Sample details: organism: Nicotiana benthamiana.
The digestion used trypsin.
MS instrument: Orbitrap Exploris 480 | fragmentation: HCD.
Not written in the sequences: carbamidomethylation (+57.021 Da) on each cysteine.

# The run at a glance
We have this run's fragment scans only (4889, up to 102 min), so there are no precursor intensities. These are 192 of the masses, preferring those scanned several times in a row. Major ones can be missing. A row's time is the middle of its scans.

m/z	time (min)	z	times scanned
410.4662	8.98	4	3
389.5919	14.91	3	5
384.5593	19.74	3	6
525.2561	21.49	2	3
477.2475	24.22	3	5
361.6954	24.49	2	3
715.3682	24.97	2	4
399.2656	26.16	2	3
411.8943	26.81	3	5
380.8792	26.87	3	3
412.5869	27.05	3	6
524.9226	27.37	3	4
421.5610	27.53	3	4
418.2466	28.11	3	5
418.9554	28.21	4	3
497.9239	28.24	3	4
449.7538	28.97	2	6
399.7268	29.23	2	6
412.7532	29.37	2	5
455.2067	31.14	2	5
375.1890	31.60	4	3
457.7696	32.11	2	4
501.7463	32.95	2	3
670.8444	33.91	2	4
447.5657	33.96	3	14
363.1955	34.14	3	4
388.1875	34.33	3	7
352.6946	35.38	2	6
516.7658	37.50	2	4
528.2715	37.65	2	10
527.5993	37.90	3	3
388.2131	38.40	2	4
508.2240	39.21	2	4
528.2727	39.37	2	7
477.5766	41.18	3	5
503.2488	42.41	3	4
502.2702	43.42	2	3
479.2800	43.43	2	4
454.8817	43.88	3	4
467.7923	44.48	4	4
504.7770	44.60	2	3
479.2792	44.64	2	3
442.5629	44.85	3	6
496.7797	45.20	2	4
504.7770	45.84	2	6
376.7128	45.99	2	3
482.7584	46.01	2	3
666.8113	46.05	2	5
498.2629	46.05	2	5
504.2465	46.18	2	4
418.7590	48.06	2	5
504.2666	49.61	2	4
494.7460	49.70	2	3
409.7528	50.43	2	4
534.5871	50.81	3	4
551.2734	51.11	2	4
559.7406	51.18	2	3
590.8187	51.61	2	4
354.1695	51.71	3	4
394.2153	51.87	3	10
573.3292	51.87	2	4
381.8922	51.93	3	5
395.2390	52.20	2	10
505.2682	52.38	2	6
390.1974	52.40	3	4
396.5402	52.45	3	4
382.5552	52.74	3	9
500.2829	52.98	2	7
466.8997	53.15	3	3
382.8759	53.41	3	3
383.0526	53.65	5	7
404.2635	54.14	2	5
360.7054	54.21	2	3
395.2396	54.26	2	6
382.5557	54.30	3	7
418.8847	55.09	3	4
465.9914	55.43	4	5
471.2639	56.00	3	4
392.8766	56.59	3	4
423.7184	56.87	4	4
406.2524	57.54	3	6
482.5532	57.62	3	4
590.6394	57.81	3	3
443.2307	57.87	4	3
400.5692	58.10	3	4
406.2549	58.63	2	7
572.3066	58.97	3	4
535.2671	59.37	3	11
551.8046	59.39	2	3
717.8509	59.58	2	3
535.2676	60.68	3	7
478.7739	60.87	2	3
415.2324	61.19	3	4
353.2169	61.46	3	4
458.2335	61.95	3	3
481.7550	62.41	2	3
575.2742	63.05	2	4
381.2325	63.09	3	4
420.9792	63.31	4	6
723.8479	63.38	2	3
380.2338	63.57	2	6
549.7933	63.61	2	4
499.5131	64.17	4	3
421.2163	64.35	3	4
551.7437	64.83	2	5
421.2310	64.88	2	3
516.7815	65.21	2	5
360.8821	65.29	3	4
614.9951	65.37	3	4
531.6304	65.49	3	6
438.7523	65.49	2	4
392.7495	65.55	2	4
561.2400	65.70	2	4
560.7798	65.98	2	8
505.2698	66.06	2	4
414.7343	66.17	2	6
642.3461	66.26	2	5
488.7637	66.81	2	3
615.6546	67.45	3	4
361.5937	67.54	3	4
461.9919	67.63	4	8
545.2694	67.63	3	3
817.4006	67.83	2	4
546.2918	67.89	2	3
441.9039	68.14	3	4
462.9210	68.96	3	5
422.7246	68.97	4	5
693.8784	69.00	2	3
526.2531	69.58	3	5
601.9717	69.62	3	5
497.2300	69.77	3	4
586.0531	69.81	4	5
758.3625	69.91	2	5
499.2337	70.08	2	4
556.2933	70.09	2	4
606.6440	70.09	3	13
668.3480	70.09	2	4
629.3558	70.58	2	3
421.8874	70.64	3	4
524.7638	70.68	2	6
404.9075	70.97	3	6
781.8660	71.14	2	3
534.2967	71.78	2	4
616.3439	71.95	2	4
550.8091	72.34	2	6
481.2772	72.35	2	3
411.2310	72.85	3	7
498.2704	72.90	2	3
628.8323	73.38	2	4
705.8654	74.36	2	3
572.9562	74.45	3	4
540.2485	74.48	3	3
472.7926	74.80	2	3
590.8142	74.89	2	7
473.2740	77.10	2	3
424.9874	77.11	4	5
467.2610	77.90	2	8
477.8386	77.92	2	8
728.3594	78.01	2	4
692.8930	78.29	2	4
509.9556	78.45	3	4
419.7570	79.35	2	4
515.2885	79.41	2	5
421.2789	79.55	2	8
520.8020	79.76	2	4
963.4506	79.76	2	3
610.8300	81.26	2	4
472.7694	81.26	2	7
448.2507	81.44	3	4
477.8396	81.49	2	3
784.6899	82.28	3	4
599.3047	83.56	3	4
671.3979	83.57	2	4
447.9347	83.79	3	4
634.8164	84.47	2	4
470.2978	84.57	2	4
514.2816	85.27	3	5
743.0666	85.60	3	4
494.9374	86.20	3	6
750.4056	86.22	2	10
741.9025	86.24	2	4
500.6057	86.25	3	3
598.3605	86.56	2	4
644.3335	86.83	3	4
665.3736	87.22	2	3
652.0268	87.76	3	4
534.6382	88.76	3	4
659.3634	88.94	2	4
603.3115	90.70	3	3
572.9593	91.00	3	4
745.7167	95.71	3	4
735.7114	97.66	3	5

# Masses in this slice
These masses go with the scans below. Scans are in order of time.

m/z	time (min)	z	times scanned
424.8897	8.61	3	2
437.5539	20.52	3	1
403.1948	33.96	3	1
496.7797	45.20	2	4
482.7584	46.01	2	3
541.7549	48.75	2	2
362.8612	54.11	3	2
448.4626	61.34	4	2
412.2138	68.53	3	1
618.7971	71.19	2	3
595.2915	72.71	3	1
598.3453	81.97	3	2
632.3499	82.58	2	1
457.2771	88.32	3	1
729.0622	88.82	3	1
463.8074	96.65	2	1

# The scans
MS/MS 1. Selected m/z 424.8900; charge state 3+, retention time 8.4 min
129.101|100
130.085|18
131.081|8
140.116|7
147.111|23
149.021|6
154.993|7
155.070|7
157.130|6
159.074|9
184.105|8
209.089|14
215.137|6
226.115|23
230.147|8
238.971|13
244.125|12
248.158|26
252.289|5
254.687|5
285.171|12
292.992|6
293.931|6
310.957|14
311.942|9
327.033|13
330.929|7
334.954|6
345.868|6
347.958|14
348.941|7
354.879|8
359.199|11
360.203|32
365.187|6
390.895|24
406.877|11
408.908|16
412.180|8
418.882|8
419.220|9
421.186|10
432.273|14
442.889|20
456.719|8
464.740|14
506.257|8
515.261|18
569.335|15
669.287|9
Proposed sequence: DKTGSSQHAITK (99%)
Ion assignments: 129.101 is y1-H2O | 130.085 is y1-NH3 | 147.111 is y1 | 226.115 is b2-H2O | 230.147 is y2-H2O | 244.125 is b2 | 248.158 is y2 | 285.171 is y5(2+) | 412.180 is b8-H2O(2+) | 418.882 is p-H2O(3+) | 419.220 is p-H2O(3+) M+1 | 421.186 is b8(2+) | 432.273 is y4 | 464.740 is y9(2+) | 506.257 is y10-H2O(2+) | 515.261 is y10(2+) | 569.335 is y5

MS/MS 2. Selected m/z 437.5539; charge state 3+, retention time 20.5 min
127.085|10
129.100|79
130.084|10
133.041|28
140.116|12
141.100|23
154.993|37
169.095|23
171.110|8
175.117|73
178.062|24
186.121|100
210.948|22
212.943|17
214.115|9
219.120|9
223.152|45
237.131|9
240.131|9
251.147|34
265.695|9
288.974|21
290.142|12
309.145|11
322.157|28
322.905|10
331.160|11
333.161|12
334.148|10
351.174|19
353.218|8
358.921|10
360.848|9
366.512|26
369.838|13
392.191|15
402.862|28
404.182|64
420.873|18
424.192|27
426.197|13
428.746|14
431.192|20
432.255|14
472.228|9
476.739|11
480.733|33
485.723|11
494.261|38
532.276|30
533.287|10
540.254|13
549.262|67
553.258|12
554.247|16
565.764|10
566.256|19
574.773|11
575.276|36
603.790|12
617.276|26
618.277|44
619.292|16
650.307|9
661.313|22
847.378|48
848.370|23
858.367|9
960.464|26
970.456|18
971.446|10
Proposed sequence: NVHLGEEKNDR (99%)
Ion assignments: 175.117 is y1 | 186.121 is a2 | 214.115 is b2 | 290.142 is y2 | 322.157 is y5-H2O(2+) | 331.160 is y5(2+) | 333.161 is b3-H2O | 334.148 is b3-NH3 | 351.174 is b3 | 366.512 is y9(3+) | 404.182 is y3 | 424.192 is y7(2+) | 480.733 is y8(2+) | 532.276 is y4 | 540.254 is y9-H2O(2+) | 549.262 is y9(2+) | 661.313 is y5 | 847.378 is y7 | 960.464 is y8

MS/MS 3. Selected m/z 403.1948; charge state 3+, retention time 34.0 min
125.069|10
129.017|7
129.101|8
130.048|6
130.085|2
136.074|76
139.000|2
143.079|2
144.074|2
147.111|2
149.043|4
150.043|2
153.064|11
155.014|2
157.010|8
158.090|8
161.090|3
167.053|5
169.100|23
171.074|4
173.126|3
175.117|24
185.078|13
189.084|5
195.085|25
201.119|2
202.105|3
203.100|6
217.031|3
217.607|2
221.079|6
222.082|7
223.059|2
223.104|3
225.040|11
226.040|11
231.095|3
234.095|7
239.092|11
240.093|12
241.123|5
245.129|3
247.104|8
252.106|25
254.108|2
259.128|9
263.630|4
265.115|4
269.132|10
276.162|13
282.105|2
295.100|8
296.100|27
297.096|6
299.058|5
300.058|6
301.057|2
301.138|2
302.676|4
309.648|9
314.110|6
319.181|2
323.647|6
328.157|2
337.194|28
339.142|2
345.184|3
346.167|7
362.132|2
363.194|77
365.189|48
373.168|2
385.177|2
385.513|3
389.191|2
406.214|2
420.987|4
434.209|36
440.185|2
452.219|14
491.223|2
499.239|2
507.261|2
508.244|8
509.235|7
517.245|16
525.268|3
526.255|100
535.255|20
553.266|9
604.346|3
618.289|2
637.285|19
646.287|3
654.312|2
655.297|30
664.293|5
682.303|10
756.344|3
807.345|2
Proposed sequence: HGGISTEYSTR (99%)
Ion assignments: 136.074 is immonium Y | 158.090 is y1-NH3 | 161.090 is internal ST-CO | 171.074 is internal ST-H2O | 173.126 is internal IS-CO | 175.117 is y1 | 189.084 is internal ST | 195.085 is b2 | 201.119 is internal IS | 203.100 is internal TE-CO | 217.607 is b5-H2O(2+) | 231.095 is internal TE | 234.095 is b3-H2O | 252.106 is b3 | 263.630 is y4(2+) | 276.162 is y2 | 337.194 is a4 | 345.184 is y3-H2O | 346.167 is y3-NH3 | 363.194 is y3 | 365.189 is b4 | 434.209 is b5-H2O | 452.219 is b5 | 508.244 is y4-H2O | 525.268 is a6 | 526.255 is y4 | 535.255 is b6-H2O | 553.266 is b6 | 637.285 is y5-H2O | 654.312 is a7 | 655.297 is y5 | 664.293 is b7-H2O | 682.303 is b7 | 756.344 is y6

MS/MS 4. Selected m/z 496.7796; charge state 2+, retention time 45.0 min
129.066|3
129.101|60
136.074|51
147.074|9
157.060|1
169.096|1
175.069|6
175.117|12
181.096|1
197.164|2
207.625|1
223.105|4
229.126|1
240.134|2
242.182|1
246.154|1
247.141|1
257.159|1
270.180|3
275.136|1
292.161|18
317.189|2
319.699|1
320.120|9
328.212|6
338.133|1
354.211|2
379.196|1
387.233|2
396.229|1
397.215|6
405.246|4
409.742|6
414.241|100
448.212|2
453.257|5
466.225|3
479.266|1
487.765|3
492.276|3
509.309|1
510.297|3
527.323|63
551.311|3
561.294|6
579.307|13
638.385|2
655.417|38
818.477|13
Proposed sequence: SSYKLPAAR (99%)
Ion assignments: 136.074 is immonium Y | 147.074 is a2 | 157.060 is b2-H2O | 169.096 is internal PA | 175.069 is b2 | 175.117 is y1 | 207.625 is y4(2+) | 229.126 is y2-NH3 | 242.182 is internal KL | 246.154 is y2 | 292.161 is internal YK | 317.189 is y3 | 319.699 is y6-NH3(2+) | 320.120 is b3-H2O | 328.212 is y6(2+) | 338.133 is b3 | 396.229 is y4-H2O | 397.215 is y4-NH3 | 405.246 is internal YKL | 409.742 is y7(2+) | 414.241 is y4 | 448.212 is b4-H2O | 453.257 is y8(2+) | 466.225 is b4 | 487.765 is p-H2O(2+) | 492.276 is internal SYKL | 510.297 is y5-NH3 | 527.323 is y5 | 551.311 is a5 | 561.294 is b5-H2O | 579.307 is b5 | 638.385 is y6-NH3 | 655.417 is y6 | 818.477 is y7

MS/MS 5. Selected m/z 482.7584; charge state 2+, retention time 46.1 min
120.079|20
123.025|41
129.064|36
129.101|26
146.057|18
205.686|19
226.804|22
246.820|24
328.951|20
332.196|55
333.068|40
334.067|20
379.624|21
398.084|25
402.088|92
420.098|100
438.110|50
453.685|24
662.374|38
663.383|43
Proposed sequence: unidentified

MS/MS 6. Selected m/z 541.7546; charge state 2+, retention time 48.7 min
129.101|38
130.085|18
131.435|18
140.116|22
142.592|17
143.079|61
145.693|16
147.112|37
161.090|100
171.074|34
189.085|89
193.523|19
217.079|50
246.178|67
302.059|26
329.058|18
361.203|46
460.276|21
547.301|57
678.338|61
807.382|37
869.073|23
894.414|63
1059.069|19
Proposed sequence: STSEMSVDVK (99%)
Ion assignments: 129.101 is y1-H2O | 130.085 is y1-NH3 | 147.112 is y1 | 161.090 is a2 | 171.074 is b2-H2O | 189.085 is b2 | 217.079 is internal SE | 246.178 is y2 | 361.203 is y3 | 460.276 is y4 | 547.301 is y5 | 678.338 is y6 | 807.382 is y7 | 894.414 is y8

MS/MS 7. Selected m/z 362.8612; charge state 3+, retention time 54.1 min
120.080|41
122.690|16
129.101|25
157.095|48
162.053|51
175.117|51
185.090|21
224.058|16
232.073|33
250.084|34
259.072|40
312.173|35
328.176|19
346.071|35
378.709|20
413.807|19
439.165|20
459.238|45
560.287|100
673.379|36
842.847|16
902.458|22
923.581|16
Proposed sequence: SPAGTLTFHR (99%)
Ion assignments: 120.080 is immonium F | 157.095 is a2 | 175.117 is y1 | 185.090 is b2 | 312.173 is y2 | 378.709 is y6-H2O(2+) | 459.238 is y3 | 560.287 is y4 | 673.379 is y5 | 902.458 is y8

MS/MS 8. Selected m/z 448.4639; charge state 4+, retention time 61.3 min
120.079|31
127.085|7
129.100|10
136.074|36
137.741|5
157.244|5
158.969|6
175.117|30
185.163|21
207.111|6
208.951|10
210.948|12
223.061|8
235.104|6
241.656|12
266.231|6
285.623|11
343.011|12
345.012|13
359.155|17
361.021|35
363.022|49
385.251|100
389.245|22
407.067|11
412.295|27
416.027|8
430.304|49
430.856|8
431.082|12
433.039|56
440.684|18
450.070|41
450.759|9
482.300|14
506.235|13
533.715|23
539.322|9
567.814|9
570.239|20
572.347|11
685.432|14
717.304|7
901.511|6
Proposed sequence: RM[+15.9949]EHFYEGADGPPLR (98%)
Ion assignments: 120.079 is immonium F | 136.074 is immonium Y | 175.117 is y1 | 241.656 is y4(2+) | 285.623 is b4(2+) | 359.155 is b5(2+) | 385.251 is y3 | 440.684 is b6(2+) | 482.300 is y4 | 533.715 is b8(2+) | 539.322 is y5 | 570.239 is b4 | 717.304 is b5

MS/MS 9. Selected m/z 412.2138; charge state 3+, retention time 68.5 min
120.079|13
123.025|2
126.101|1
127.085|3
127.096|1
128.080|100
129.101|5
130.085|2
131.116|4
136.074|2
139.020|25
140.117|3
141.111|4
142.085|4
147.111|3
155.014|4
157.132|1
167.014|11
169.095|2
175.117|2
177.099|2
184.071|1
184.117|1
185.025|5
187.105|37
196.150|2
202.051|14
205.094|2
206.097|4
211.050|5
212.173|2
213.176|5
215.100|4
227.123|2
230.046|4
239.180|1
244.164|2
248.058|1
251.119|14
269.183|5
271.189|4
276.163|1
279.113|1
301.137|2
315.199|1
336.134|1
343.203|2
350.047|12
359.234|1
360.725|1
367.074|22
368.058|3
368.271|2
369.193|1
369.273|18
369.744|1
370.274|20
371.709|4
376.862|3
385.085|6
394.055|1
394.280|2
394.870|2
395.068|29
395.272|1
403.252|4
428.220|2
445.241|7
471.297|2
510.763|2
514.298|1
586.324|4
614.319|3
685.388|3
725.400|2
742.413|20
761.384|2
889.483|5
Proposed sequence: DVMFGVDRPAK (99%)
Ion assignments: 120.079 is immonium F | 129.101 is y1-H2O | 130.085 is y1-NH3 | 147.111 is y1 | 187.105 is a2 | 215.100 is b2 | 315.199 is y3 | 336.134 is internal MFG | 343.203 is y6(2+) | 371.709 is y7(2+) | 428.220 is internal GVDR | 445.241 is y8(2+) | 471.297 is y4 | 510.763 is y9(2+) | 586.324 is y5 | 685.388 is y6 | 742.413 is y7 | 889.483 is y8

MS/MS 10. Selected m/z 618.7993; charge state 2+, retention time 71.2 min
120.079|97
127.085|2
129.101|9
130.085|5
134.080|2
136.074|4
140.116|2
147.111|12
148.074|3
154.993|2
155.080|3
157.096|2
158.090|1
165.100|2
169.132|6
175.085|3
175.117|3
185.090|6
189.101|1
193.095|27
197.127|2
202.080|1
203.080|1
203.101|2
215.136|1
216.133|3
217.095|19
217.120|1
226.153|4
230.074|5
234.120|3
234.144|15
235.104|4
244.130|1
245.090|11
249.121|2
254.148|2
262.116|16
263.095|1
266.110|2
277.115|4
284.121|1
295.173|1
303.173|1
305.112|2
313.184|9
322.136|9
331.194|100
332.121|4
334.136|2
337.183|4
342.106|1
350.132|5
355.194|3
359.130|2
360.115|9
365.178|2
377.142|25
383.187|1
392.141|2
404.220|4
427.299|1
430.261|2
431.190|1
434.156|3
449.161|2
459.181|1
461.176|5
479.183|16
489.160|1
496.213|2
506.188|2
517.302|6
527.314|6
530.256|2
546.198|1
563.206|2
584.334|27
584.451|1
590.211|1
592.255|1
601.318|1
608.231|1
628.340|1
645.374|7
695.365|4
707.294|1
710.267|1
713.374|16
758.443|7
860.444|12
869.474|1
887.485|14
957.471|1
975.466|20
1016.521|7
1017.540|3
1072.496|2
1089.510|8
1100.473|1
Proposed sequence: FNDFEGPVPSK (99%)
Ion assignments: 120.079 is immonium F | 127.085 is internal GP-CO | 129.101 is y1-H2O | 130.085 is y1-NH3 | 147.111 is y1 | 155.080 is internal GP | 157.096 is internal PS-CO | 169.132 is internal PV-CO | 185.090 is internal PS | 197.127 is internal PV | 202.080 is internal ND-CO | 216.133 is y2-H2O | 230.074 is internal ND | 234.120 is a2 | 234.144 is y2 | 245.090 is b2-NH3 | 249.121 is internal FE-CO | 254.148 is internal GPV | 262.116 is b2 | 266.110 is internal EGP-H2O | 277.115 is internal FE | 284.121 is internal EGP | 313.184 is y3-H2O | 331.194 is y3 | 334.136 is internal FEG | 359.130 is b3-H2O | 360.115 is b3-NH3 | 377.142 is b3 | 383.187 is internal EGPV | 392.141 is internal DFE | 430.261 is y4 | 431.190 is internal FEGP | 449.161 is internal DFEG | 527.314 is y5 | 584.334 is y6 | 695.365 is y7-H2O | 710.267 is b6 | 713.374 is y7 | 860.444 is y8 | 975.466 is y9 | 1089.510 is y10

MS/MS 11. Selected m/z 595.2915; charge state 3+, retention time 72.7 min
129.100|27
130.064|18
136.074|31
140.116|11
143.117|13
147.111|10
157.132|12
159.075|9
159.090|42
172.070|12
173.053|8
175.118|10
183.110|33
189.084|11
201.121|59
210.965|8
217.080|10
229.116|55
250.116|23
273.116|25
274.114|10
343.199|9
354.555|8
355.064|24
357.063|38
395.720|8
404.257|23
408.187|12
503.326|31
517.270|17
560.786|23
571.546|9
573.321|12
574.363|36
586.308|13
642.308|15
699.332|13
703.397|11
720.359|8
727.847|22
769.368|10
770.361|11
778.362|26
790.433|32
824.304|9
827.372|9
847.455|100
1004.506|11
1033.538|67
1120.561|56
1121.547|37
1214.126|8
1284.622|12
Proposed sequence: LDTGNYSWGSEAVTRK (99%)
Ion assignments: 129.100 is y1-H2O | 136.074 is immonium Y | 147.111 is y1 | 159.075 is internal TG | 159.090 is immonium W | 172.070 is internal GN | 189.084 is internal DT-CO | 201.121 is a2 | 217.080 is internal DT | 229.116 is b2 | 273.116 is internal TGN | 274.114 is internal SW | 343.199 is y6-H2O(2+) | 395.720 is y7(2+) | 404.257 is y3 | 503.326 is y4 | 517.270 is y9(2+) | 560.786 is y10(2+) | 574.363 is y5 | 642.308 is y11(2+) | 699.332 is y12(2+) | 703.397 is y6 | 727.847 is y13(2+) | 769.368 is y14-H2O(2+) | 778.362 is y14(2+) | 790.433 is y7 | 827.372 is y15-NH3(2+) | 847.455 is y8 | 1033.538 is y9 | 1120.561 is y10

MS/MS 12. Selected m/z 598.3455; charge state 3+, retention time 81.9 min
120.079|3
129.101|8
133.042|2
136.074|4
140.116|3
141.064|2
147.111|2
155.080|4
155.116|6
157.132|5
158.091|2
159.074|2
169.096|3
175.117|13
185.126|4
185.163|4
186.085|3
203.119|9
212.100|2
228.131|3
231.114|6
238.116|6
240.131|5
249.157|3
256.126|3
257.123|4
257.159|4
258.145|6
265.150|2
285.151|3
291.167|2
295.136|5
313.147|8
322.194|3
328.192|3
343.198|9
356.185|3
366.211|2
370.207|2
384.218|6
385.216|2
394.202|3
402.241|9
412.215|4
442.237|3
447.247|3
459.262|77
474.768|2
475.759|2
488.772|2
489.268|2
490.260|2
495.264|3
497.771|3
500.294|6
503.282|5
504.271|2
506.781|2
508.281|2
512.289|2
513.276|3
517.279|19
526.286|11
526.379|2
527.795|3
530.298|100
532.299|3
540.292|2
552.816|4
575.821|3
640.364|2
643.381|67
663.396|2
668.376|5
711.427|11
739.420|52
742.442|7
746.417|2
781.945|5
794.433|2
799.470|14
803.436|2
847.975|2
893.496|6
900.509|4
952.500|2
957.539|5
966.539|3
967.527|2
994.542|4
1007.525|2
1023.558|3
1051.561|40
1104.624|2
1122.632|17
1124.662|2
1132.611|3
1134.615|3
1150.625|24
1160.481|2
Proposed sequence: VMLRPAAPGTGVIAGGAVR (99%)
Ion assignments: 141.064 is internal GT-H2O | 155.080 is internal PG | 157.132 is internal IA-CO | 158.091 is y1-NH3 | 159.074 is internal GT | 169.096 is internal PA | 175.117 is y1 | 185.126 is internal IA | 186.085 is internal AGG | 203.119 is a2 | 228.131 is internal GAV | 231.114 is b2 | 238.116 is internal PGT-H2O | 240.131 is internal PAA | 256.126 is internal PGT | 257.123 is internal AGGA | 257.159 is y2-NH3 | 285.151 is internal GGAV | 313.147 is internal PGTG | 322.194 is y7(2+) | 328.192 is y3-NH3 | 385.216 is y4-NH3 | 394.202 is internal PAAPG | 402.241 is y4 | 412.215 is internal PGTGV | 442.237 is y5-NH3 | 447.247 is b9(2+) | 459.262 is y5 | 488.772 is b10-H2O(2+) | 489.268 is b10-NH3(2+) | 497.771 is b10(2+) | 500.294 is b4 | 513.276 is y6-NH3 | 517.279 is b11-H2O(2+) | 526.286 is b11(2+) | 527.795 is y12(2+) | 530.298 is y6 | 575.821 is b12(2+) | 643.381 is y7 | 668.376 is b6 | 711.427 is a7 | 739.420 is b7 | 742.442 is y8 | 781.945 is y17(2+) | 799.470 is y9 | 893.496 is b9 | 900.509 is y10 | 957.539 is y11 | 966.539 is a10 | 994.542 is b10 | 1023.558 is a11 | 1051.561 is b11 | 1122.632 is a12 | 1132.611 is b12-H2O | 1150.625 is b12

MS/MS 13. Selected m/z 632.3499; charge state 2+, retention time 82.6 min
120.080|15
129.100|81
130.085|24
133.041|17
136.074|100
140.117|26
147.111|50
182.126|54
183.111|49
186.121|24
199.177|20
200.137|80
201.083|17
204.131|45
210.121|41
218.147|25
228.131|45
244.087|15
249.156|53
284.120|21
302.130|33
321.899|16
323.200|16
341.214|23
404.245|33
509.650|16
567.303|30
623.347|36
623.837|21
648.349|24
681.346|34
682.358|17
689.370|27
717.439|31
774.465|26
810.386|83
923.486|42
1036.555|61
Proposed sequence: QVLIENYSLGK (99%)
Ion assignments: 129.100 is y1-H2O | 130.085 is y1-NH3 | 136.074 is immonium Y | 147.111 is y1 | 186.121 is y2-H2O | 200.137 is a2 | 204.131 is y2 | 210.121 is b2-H2O | 228.131 is b2 | 244.087 is internal EN | 323.200 is b3-H2O | 341.214 is b3 | 404.245 is y4 | 567.303 is y5 | 681.346 is y6 | 810.386 is y7 | 1036.555 is y9

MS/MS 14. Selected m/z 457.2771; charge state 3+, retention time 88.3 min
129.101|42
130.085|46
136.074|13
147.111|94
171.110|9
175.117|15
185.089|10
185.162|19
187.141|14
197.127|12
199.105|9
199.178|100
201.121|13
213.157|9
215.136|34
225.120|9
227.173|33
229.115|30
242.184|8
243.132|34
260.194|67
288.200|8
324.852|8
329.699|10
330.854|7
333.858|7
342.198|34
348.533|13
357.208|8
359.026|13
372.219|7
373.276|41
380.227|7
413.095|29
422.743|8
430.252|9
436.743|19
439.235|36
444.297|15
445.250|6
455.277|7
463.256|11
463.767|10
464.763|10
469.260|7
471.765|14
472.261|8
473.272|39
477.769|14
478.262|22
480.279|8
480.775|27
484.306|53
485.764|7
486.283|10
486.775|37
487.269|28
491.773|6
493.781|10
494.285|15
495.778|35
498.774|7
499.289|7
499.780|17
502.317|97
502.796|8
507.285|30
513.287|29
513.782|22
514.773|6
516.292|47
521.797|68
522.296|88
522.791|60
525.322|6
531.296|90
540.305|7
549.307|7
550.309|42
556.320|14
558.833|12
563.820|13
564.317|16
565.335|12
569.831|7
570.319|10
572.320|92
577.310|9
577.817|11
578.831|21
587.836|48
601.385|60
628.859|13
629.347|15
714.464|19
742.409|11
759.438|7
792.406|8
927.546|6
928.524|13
Proposed sequence: LITPSVLSDRLR (99%)
Ion assignments: 175.117 is y1 | 199.178 is a2 | 227.173 is b2 | 288.200 is y2 | 380.227 is y6(2+) | 444.297 is y3 | 464.763 is y8-NH3(2+) | 473.272 is y8(2+) | 494.285 is b5-H2O | 513.287 is y9-NH3(2+) | 521.797 is y9(2+) | 522.296 is y9(2+) M+1 | 572.320 is y10(2+) | 628.859 is y11(2+) | 742.409 is y6-NH3 | 759.438 is y6

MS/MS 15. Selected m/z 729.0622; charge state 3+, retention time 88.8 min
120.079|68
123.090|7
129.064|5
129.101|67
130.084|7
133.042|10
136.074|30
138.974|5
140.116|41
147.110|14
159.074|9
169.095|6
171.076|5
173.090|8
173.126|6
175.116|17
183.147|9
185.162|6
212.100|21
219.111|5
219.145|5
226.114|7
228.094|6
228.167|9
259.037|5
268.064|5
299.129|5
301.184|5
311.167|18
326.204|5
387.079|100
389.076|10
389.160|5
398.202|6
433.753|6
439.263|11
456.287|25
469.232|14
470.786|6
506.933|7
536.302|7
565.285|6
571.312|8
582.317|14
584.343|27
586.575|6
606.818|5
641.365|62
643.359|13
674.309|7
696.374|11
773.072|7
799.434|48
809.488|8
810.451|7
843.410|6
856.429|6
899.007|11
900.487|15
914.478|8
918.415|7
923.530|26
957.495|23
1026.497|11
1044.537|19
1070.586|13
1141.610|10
Proposed sequence: KVPNVSAIGGFASGTASGGAPLAR (99%)
Ion assignments: 120.079 is immonium F | 129.064 is internal GA | 159.074 is internal SA | 169.095 is internal AP | 173.090 is internal TA | 175.116 is y1 | 212.100 is internal PN | 219.111 is internal FA | 226.114 is internal GAP | 228.167 is b2 | 311.167 is internal VPN | 433.753 is b9(2+) | 439.263 is b4 | 456.287 is y4 | 469.232 is internal PNVSA | 571.312 is b12(2+) | 582.317 is internal PNVSAI | 584.343 is y6 | 641.365 is y7 | 799.434 is y9 | 809.488 is b8 | 856.429 is b20-H2O(2+) | 900.487 is y10 | 923.530 is b10 | 957.495 is y11 | 1044.537 is y12 | 1070.586 is b11 | 1141.610 is b12

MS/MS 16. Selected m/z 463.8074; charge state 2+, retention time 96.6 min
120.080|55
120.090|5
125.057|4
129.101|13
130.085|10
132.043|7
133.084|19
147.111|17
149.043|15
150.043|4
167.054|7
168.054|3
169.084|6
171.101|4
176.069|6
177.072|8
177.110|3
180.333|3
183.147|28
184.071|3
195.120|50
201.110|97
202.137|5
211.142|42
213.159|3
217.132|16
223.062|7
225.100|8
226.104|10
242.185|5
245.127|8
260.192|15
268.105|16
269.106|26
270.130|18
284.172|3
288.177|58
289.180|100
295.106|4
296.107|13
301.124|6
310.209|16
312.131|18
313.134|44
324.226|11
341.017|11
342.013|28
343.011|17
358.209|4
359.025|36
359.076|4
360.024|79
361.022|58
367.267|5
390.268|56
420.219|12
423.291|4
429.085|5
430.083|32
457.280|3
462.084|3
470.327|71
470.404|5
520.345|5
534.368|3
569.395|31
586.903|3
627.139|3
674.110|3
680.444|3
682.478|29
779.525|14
Proposed sequence: FPLVPLLK (99%)
Ion assignments: 120.080 is immonium F | 129.101 is y1-H2O | 130.085 is y1-NH3 | 147.111 is y1 | 217.132 is a2 | 242.185 is y2-H2O | 245.127 is b2 | 260.192 is y2 | 310.209 is internal PLV | 324.226 is internal PLL | 358.209 is b3 | 390.268 is y7(2+) | 423.291 is internal LVPL | 457.280 is b4 | 470.327 is y4 | 520.345 is internal PLVPL | 569.395 is y5 | 682.478 is y6 | 779.525 is y7

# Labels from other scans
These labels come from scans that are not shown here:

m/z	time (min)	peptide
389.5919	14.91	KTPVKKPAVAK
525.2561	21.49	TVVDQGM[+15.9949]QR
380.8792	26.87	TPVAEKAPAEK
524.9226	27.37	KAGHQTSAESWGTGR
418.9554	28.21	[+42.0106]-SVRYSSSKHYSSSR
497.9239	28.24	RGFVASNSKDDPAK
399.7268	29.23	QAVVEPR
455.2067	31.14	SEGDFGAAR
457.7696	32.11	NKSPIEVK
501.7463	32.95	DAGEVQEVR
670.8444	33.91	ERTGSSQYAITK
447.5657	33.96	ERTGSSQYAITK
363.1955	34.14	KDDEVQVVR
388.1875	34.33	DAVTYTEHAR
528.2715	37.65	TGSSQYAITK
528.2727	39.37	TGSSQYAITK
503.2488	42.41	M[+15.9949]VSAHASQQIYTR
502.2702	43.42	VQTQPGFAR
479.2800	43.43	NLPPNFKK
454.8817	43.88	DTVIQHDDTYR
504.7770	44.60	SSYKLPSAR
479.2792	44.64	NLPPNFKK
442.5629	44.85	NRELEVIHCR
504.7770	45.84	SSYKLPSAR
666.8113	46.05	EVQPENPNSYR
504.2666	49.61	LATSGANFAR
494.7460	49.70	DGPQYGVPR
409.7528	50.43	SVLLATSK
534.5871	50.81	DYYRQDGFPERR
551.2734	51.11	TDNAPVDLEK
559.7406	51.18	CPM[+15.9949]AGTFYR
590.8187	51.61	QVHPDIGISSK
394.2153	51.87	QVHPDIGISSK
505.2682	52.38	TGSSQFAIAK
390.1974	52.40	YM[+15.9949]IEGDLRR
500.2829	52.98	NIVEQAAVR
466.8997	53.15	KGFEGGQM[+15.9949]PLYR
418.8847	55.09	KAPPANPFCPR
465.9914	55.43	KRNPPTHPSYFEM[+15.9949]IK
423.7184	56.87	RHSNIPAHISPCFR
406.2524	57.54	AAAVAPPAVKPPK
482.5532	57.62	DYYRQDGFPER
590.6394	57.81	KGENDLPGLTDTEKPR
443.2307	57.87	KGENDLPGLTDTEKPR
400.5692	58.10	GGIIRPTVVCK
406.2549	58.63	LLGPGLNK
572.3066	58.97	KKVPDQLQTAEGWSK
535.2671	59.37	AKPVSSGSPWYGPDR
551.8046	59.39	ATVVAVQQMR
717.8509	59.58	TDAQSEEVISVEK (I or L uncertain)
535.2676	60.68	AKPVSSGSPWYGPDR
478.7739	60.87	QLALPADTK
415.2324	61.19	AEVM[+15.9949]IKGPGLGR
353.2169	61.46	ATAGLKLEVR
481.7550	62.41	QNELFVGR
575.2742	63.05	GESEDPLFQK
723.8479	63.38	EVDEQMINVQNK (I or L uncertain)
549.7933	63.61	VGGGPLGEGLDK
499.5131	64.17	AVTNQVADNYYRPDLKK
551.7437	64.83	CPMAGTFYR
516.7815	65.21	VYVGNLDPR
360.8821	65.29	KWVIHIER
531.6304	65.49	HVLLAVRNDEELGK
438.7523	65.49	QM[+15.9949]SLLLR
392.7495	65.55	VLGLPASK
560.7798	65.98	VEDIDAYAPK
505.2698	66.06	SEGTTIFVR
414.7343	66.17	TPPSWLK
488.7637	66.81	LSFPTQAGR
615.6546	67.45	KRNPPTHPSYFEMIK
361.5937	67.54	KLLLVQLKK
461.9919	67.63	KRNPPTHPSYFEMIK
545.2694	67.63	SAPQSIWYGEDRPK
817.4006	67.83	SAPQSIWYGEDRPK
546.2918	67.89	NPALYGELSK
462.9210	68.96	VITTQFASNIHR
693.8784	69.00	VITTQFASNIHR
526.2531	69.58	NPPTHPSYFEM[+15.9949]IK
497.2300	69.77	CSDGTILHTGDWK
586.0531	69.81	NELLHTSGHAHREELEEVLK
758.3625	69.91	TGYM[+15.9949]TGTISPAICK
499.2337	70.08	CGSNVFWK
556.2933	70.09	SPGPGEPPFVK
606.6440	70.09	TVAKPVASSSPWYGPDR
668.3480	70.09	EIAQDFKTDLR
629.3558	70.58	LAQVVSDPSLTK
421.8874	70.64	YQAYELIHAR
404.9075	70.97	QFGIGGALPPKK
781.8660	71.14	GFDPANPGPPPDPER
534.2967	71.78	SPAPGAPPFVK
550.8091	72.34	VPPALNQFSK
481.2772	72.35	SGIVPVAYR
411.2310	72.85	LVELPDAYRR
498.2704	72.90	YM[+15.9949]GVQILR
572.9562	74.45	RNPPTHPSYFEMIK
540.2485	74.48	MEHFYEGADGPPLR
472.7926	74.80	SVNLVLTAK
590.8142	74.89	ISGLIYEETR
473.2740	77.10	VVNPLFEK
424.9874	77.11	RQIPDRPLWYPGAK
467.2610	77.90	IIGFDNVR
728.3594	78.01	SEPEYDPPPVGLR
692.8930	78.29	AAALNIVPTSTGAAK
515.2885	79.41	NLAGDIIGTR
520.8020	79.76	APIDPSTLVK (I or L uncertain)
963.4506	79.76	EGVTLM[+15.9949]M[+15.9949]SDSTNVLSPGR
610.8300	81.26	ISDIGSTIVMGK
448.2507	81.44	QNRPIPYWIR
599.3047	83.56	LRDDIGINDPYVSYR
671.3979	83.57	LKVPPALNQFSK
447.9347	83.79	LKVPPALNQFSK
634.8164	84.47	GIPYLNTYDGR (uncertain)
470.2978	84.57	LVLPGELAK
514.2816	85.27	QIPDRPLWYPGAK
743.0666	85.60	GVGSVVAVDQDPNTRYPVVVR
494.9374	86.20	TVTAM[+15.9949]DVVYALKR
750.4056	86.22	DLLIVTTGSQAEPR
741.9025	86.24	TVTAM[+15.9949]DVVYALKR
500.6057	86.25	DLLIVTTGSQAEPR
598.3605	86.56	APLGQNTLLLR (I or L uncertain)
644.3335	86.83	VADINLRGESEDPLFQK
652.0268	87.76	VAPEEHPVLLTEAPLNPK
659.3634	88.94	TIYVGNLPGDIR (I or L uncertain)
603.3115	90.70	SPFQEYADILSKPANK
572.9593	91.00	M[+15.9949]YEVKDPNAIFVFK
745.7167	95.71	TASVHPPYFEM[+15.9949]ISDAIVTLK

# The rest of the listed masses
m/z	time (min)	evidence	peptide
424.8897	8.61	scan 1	DKTGSSQHAITK
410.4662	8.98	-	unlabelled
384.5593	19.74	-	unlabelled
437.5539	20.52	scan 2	NVHLGEEKNDR
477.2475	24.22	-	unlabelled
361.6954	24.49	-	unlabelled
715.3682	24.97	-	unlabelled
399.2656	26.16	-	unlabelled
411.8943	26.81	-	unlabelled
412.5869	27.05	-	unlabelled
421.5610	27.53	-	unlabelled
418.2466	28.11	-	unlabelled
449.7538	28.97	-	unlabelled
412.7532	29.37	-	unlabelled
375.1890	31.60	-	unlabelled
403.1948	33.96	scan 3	HGGISTEYSTR
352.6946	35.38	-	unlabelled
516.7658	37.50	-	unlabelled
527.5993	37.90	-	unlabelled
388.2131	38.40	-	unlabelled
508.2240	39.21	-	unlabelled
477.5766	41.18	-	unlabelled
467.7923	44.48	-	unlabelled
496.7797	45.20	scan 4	SSYKLPAAR
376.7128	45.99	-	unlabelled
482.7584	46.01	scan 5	unlabelled
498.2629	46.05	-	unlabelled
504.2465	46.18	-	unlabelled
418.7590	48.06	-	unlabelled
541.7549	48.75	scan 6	STSEMSVDVK
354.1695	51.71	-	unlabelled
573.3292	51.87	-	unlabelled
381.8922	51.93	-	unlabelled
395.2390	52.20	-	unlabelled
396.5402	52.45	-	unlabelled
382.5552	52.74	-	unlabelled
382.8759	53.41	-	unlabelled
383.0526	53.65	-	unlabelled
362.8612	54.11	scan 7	SPAGTLTFHR
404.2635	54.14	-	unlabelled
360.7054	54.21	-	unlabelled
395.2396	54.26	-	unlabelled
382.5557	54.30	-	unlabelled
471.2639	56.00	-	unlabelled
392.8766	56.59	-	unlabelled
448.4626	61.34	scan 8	RM[+15.9949]EHFYEGADGPPLR
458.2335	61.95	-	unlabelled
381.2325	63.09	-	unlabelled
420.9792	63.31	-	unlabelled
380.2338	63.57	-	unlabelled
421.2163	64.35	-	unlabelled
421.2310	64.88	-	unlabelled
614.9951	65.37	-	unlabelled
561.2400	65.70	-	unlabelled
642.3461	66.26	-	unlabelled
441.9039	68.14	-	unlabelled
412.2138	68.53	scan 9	DVMFGVDRPAK
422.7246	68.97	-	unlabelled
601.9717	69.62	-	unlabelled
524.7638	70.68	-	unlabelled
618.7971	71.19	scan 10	FNDFEGPVPSK
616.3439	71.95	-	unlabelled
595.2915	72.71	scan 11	LDTGNYSWGSEAVTRK
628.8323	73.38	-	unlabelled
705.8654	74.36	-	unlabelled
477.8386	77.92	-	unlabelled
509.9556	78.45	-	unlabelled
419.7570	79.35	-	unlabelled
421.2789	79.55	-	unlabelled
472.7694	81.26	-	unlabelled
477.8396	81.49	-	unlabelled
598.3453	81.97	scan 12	VMLRPAAPGTGVIAGGAVR
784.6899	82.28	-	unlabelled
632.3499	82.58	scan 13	QVLIENYSLGK
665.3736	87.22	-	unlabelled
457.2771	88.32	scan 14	LITPSVLSDRLR
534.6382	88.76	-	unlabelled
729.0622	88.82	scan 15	KVPNVSAIGGFASGTASGGAPLAR
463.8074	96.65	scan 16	FPLVPLLK
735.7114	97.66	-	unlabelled